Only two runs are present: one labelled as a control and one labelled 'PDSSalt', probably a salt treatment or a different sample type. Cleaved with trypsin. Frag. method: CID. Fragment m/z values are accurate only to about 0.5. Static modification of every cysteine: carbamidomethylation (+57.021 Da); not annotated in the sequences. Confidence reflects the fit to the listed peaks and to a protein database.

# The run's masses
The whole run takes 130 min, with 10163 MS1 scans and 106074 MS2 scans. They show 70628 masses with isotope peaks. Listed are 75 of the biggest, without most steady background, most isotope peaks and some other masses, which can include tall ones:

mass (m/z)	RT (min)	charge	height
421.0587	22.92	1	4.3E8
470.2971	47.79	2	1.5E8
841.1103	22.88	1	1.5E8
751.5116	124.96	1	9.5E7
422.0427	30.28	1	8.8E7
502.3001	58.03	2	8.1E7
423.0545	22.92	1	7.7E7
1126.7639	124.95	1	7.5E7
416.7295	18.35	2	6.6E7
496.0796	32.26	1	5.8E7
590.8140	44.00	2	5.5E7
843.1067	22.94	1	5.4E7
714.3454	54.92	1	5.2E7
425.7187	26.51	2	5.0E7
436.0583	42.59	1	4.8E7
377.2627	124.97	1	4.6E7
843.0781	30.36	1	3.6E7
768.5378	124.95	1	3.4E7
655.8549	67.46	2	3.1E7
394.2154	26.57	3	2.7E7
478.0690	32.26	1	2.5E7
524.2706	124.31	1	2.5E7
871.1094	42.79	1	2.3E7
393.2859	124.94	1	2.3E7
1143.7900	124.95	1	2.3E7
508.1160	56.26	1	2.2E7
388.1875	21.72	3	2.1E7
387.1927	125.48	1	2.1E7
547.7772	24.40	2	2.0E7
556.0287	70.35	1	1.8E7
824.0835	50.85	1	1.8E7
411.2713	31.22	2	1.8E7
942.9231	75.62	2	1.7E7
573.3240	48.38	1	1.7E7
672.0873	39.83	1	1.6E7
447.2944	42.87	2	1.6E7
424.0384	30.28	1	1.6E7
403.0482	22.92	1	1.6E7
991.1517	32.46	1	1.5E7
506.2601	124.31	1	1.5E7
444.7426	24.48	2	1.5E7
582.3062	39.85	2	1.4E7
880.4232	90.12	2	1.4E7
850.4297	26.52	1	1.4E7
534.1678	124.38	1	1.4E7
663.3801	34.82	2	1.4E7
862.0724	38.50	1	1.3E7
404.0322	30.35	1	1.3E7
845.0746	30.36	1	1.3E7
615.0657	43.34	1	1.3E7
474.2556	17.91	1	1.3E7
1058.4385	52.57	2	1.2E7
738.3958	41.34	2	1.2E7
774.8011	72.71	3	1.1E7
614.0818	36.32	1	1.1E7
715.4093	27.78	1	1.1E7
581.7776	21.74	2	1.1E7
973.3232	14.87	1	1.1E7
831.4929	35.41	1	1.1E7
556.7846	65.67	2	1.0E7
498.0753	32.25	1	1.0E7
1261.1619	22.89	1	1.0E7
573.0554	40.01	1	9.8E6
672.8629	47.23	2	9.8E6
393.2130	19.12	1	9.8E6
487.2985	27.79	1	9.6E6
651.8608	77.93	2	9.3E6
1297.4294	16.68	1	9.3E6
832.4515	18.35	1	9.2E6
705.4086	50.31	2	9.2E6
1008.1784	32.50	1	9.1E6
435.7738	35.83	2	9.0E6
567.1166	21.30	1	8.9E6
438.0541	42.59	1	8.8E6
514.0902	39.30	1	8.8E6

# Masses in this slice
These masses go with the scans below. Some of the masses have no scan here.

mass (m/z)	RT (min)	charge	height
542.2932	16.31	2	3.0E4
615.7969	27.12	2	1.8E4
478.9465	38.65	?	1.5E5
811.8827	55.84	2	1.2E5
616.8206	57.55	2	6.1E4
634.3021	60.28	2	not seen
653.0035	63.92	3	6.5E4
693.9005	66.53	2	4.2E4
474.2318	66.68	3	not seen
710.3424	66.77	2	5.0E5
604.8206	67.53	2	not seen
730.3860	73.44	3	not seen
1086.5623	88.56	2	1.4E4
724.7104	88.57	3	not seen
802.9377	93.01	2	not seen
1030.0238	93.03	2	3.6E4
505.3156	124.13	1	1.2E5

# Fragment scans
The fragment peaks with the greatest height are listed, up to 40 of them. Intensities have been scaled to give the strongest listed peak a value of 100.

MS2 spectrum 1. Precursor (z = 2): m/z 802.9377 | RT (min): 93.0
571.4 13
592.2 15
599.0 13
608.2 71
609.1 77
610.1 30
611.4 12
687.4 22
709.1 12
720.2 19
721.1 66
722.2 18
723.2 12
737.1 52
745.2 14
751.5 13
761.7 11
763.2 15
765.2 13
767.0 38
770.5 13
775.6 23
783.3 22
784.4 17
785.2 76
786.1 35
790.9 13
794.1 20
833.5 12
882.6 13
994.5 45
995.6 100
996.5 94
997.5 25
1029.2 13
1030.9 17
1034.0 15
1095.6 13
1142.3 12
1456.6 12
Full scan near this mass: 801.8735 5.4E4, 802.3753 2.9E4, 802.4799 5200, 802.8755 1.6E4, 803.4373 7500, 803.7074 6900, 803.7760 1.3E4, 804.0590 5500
Peptide call: FQPVYVVDVAAAIVN
Estimated confidence: 0.20
Next best: SFEQIEVERALRK (0.15)
Fragment annotation (first sequence):
precursor-H2O^2+	794.1
b7	833.5

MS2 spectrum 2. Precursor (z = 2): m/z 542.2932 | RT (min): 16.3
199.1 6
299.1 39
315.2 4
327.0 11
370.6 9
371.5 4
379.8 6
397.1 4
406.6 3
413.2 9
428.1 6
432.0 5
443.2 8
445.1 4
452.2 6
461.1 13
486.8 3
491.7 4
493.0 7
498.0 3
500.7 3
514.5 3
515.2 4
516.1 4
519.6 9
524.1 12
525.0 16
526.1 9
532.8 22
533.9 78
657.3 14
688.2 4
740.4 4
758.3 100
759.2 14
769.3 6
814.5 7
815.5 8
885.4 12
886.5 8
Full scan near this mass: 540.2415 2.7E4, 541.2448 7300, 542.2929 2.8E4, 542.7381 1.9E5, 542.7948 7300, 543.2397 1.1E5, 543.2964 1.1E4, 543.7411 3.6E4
Peptide call: VVAGGGEGAAPAK
Estimated confidence: 0.99
Fragment annotation:
a4	299.1
y11	885.4
b4	327.0
a6	413.2
y11^2+	443.2
y11 M+1	886.5
b10	769.3
b2	199.1
y9-NH3	740.4
y3	315.2

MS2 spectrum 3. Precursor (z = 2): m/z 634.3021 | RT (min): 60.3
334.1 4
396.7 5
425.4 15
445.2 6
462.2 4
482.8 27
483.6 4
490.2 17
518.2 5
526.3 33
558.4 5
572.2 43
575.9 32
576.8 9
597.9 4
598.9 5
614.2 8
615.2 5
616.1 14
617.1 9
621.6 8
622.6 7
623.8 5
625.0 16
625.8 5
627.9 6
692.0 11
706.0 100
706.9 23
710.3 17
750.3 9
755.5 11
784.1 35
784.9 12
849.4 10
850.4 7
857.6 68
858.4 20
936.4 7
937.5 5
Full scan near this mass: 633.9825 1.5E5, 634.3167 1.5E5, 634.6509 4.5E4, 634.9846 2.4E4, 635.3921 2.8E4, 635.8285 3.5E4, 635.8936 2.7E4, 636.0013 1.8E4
Peptide call: LSDEIAADMFR
Estimated confidence: 0.60
Fragment annotation:
y6	710.3
b4	445.2
b5	558.4

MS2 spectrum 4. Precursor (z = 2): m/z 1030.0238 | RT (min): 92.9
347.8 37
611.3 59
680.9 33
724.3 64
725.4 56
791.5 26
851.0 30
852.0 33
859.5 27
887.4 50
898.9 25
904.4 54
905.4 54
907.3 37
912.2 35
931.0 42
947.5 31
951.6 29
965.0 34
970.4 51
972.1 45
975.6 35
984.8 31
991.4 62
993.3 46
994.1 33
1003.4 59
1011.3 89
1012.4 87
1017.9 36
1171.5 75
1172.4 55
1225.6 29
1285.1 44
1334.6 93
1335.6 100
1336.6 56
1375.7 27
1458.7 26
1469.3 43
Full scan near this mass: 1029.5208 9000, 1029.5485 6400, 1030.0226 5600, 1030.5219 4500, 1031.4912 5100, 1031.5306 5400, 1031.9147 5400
Peptide call: not identified

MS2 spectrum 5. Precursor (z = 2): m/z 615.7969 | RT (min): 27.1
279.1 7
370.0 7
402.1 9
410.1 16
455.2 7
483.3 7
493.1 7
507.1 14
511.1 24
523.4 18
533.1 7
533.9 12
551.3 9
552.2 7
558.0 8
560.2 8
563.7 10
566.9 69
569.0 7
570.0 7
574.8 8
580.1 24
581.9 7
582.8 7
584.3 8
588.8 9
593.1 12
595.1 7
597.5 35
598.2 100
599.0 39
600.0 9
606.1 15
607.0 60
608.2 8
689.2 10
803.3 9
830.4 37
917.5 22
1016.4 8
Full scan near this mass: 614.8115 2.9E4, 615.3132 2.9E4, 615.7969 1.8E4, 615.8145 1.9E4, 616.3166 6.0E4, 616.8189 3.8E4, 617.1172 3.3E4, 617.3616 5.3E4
Peptide call: no reliable match

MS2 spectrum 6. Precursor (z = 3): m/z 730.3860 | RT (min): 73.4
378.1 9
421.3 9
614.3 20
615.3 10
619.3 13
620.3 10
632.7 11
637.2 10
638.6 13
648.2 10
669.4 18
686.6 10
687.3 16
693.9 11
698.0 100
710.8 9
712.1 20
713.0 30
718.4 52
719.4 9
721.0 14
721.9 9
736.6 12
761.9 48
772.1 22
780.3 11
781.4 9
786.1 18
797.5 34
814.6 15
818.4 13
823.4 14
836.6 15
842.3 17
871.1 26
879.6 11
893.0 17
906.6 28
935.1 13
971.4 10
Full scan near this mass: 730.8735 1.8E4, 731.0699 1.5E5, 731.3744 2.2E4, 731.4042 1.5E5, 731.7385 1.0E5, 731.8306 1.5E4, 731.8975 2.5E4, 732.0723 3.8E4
Peptide call: QVVQSPENDIVYVVGIAGSSK
Estimated confidence: 0.60
Fragment annotation:
y8	718.4
b17^2+	906.6
b16^2+	871.1
b14^2+	786.1
b15^2+	814.6
y7	619.3
b18^2+	935.1
b13^2+	736.6
y8 M+1	719.4
y4	378.1

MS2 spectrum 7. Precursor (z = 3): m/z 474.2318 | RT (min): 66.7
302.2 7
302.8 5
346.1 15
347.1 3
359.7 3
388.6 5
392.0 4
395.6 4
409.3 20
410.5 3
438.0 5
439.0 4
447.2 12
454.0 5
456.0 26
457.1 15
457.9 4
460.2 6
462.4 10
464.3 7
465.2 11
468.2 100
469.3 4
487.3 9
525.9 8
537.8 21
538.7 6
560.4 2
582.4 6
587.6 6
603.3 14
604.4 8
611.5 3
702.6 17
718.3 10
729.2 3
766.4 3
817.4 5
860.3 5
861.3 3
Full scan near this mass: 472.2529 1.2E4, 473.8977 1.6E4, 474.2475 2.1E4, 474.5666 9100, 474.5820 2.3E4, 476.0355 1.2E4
Peptide call: IDELEEMLTGNR isolated at M+1
Estimated confidence: 0.85
Fragment annotation:
precursor-H2O^3+	468.2
b9^2+	537.8
y3 or y6^2+	346.1
y4	447.2
b8^2+	487.3
b7	860.3
b7 M+1	861.3
b6	729.2
y5	560.4

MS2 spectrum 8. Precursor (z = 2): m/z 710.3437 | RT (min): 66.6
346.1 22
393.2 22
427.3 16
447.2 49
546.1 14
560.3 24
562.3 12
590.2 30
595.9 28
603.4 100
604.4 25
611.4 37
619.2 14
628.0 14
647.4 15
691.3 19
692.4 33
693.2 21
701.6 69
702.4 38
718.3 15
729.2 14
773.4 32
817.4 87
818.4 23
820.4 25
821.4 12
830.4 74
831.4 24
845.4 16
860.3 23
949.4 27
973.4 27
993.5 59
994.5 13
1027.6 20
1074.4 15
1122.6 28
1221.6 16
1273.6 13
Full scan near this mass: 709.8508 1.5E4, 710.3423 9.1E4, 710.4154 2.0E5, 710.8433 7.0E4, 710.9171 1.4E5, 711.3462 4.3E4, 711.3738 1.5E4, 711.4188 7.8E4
Peptide call: IDELEEMLTGNR
Estimated confidence: 0.99
Fragment annotation:
precursor-H2O^2+	701.6
y4	447.2
b8	973.4
y8	949.4
y7	820.4
y5	560.3
b7	860.3
y3	346.1
y6	691.3
b9	1074.4
b6	729.2
y7 M+1	821.4

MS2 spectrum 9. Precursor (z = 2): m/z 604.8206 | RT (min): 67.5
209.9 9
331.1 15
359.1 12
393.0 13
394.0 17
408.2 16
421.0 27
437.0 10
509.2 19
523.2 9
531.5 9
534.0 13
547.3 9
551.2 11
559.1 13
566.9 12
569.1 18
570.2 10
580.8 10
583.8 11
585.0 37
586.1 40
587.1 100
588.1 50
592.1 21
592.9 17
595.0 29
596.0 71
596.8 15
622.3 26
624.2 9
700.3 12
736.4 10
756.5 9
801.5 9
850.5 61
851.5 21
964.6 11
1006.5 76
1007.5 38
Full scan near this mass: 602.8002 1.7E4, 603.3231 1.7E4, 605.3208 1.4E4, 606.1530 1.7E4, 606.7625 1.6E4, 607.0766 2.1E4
Peptide call: AMGVDILTGFGK
Estimated confidence: 0.99
Fragment annotation:
b6	587.1
y10	1006.5
precursor-H2O^2+	596.0
y8	850.5
b6 M+1	588.1
y10 M+1	1007.5
y6	622.3
y8 M+1	851.5
y5	509.2
y4	408.2
a4	331.1
b4	359.1
b7	700.3
b8	801.5

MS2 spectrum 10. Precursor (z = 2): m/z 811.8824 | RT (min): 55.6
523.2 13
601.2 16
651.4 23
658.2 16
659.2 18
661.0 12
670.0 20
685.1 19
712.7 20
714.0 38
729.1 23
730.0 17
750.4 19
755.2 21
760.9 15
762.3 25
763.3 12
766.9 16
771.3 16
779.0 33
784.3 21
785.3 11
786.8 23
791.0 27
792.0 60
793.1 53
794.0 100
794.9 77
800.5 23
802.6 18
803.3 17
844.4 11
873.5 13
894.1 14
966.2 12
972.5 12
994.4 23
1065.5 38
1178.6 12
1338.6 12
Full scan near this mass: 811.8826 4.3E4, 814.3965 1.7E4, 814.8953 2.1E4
Peptide call: AGGVCIADEVQSGFGR
Estimated confidence: 0.90
Fragment annotation:
y10	1065.5
y9	994.4
y6	651.4
y12^2+	670.0
y7	750.4
a7	601.2
y5	523.2
b9	873.5
y11	1178.6
y12	1338.6
b10	972.5

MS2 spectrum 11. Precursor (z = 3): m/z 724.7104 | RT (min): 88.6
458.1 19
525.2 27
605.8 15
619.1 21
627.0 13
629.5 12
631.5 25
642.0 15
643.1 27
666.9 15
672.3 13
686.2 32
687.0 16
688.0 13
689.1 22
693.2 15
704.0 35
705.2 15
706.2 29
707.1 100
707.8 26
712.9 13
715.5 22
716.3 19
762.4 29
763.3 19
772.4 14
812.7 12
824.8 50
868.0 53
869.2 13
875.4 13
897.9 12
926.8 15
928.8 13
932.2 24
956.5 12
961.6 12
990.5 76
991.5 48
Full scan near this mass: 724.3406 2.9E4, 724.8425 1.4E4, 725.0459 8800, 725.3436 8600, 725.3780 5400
Peptide call: (pyro)-QVVQSPENDIVYVVGIAGSSK
Estimated confidence: 0.60
Fragment annotation:
y17^2+	868.0
y16^2+	824.8
b5	525.2
y18^2+	932.2
b18^2+	926.8
b17^2+	897.9

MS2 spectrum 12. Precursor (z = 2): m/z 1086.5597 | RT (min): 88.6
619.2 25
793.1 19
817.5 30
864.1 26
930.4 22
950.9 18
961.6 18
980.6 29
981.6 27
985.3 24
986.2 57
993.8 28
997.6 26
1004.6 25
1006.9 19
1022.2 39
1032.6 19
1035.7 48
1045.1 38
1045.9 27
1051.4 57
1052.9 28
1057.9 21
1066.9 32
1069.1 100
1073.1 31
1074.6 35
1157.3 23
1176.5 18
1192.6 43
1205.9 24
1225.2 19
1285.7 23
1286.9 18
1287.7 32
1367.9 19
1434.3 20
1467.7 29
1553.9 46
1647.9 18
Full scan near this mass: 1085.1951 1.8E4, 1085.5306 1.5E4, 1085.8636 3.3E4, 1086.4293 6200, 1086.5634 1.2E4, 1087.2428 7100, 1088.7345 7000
Peptide call: (pyro)-QVVQSPENDIVYVVGIAGSSK
Estimated confidence: 0.90
Fragment annotation:
b14	1553.9
y12 or b11	1192.6
y9	817.5
y10 or b9	980.6
y7	619.2
y16	1647.9

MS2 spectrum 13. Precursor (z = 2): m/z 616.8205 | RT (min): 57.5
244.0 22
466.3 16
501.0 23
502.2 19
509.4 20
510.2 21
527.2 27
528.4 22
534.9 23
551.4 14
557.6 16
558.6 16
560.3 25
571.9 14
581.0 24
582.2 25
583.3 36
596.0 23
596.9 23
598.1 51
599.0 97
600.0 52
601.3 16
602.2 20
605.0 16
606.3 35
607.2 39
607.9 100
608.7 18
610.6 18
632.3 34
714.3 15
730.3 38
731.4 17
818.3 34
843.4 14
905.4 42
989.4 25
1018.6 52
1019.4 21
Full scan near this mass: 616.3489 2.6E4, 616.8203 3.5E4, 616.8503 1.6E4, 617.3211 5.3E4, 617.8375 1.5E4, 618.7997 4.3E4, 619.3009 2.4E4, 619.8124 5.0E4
Peptide call: ITLSWMEQPK
Estimated confidence: 0.99
Fragment annotation:
precursor-H2O^2+	607.9
y8	1018.6
y7	905.4
b5-H2O	583.3
y5	632.3
y6	818.3
y9^2+	560.3
b8	989.4
y4	501.0
y2	244.0
y8 M+1	1019.4
b6-H2O	714.3
b7-H2O	843.4

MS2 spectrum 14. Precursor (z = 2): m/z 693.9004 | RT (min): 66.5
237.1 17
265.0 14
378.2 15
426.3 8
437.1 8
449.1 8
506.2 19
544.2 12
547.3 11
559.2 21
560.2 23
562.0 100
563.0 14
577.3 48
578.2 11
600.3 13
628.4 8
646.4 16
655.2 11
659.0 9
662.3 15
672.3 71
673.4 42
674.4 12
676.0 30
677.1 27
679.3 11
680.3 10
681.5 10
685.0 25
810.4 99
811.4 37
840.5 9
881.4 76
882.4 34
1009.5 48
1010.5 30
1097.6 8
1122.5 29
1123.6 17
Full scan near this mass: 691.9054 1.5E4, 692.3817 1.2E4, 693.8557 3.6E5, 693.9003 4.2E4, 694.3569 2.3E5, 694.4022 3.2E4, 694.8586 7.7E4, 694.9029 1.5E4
Peptide call: AVISALSVVGLSDR
Estimated confidence: 0.90
Fragment annotation:
precursor-H2O^2+	685.0
y6	646.4
y5	547.3
b9	840.5
b12	1097.6
y6-H2O	628.4

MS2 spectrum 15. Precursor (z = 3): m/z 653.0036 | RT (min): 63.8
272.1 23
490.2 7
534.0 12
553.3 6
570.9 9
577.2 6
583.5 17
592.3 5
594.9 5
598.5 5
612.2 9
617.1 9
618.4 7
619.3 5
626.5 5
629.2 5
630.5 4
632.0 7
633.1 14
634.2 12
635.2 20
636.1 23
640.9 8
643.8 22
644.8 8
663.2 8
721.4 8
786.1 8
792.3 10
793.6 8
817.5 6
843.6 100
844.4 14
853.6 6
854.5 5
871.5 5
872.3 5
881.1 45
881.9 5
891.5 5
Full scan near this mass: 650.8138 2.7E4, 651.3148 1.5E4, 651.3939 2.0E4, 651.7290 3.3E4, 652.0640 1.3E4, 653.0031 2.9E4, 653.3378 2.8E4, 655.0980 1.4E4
Peptide call: VPPRPPGFAFVEFEDPR
Estimated confidence: 0.99
Fragment annotation:
b15^2+	843.6
y15^2+	881.1
y2	272.1
b11^2+	583.5
b10^2+	534.0
y6	792.3
y5	663.2
b14^2+	786.1
b13^2+	721.4
y7	891.5
b6-H2O	626.5

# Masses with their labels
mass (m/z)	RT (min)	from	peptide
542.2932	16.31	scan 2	VVAGGGEGAAPAK
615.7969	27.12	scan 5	not assigned
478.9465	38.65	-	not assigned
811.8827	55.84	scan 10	AGGVCIADEVQSGFGR
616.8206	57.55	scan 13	ITLSWMEQPK
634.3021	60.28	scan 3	LSDEIAADMFR (uncertain)
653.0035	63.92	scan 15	VPPRPPGFAFVEFEDPR
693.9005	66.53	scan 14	AVISALSVVGLSDR
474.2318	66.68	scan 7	IDELEEMLTGNR isolated at M+1
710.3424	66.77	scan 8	IDELEEMLTGNR
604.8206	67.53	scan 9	AMGVDILTGFGK
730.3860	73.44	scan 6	QVVQSPENDIVYVVGIAGSSK (uncertain)
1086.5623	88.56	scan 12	(pyro)-QVVQSPENDIVYVVGIAGSSK
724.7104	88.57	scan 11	(pyro)-QVVQSPENDIVYVVGIAGSSK (uncertain)
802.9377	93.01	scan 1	FQPVYVVDVAAAIVN (only a guess)
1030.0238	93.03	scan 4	not assigned
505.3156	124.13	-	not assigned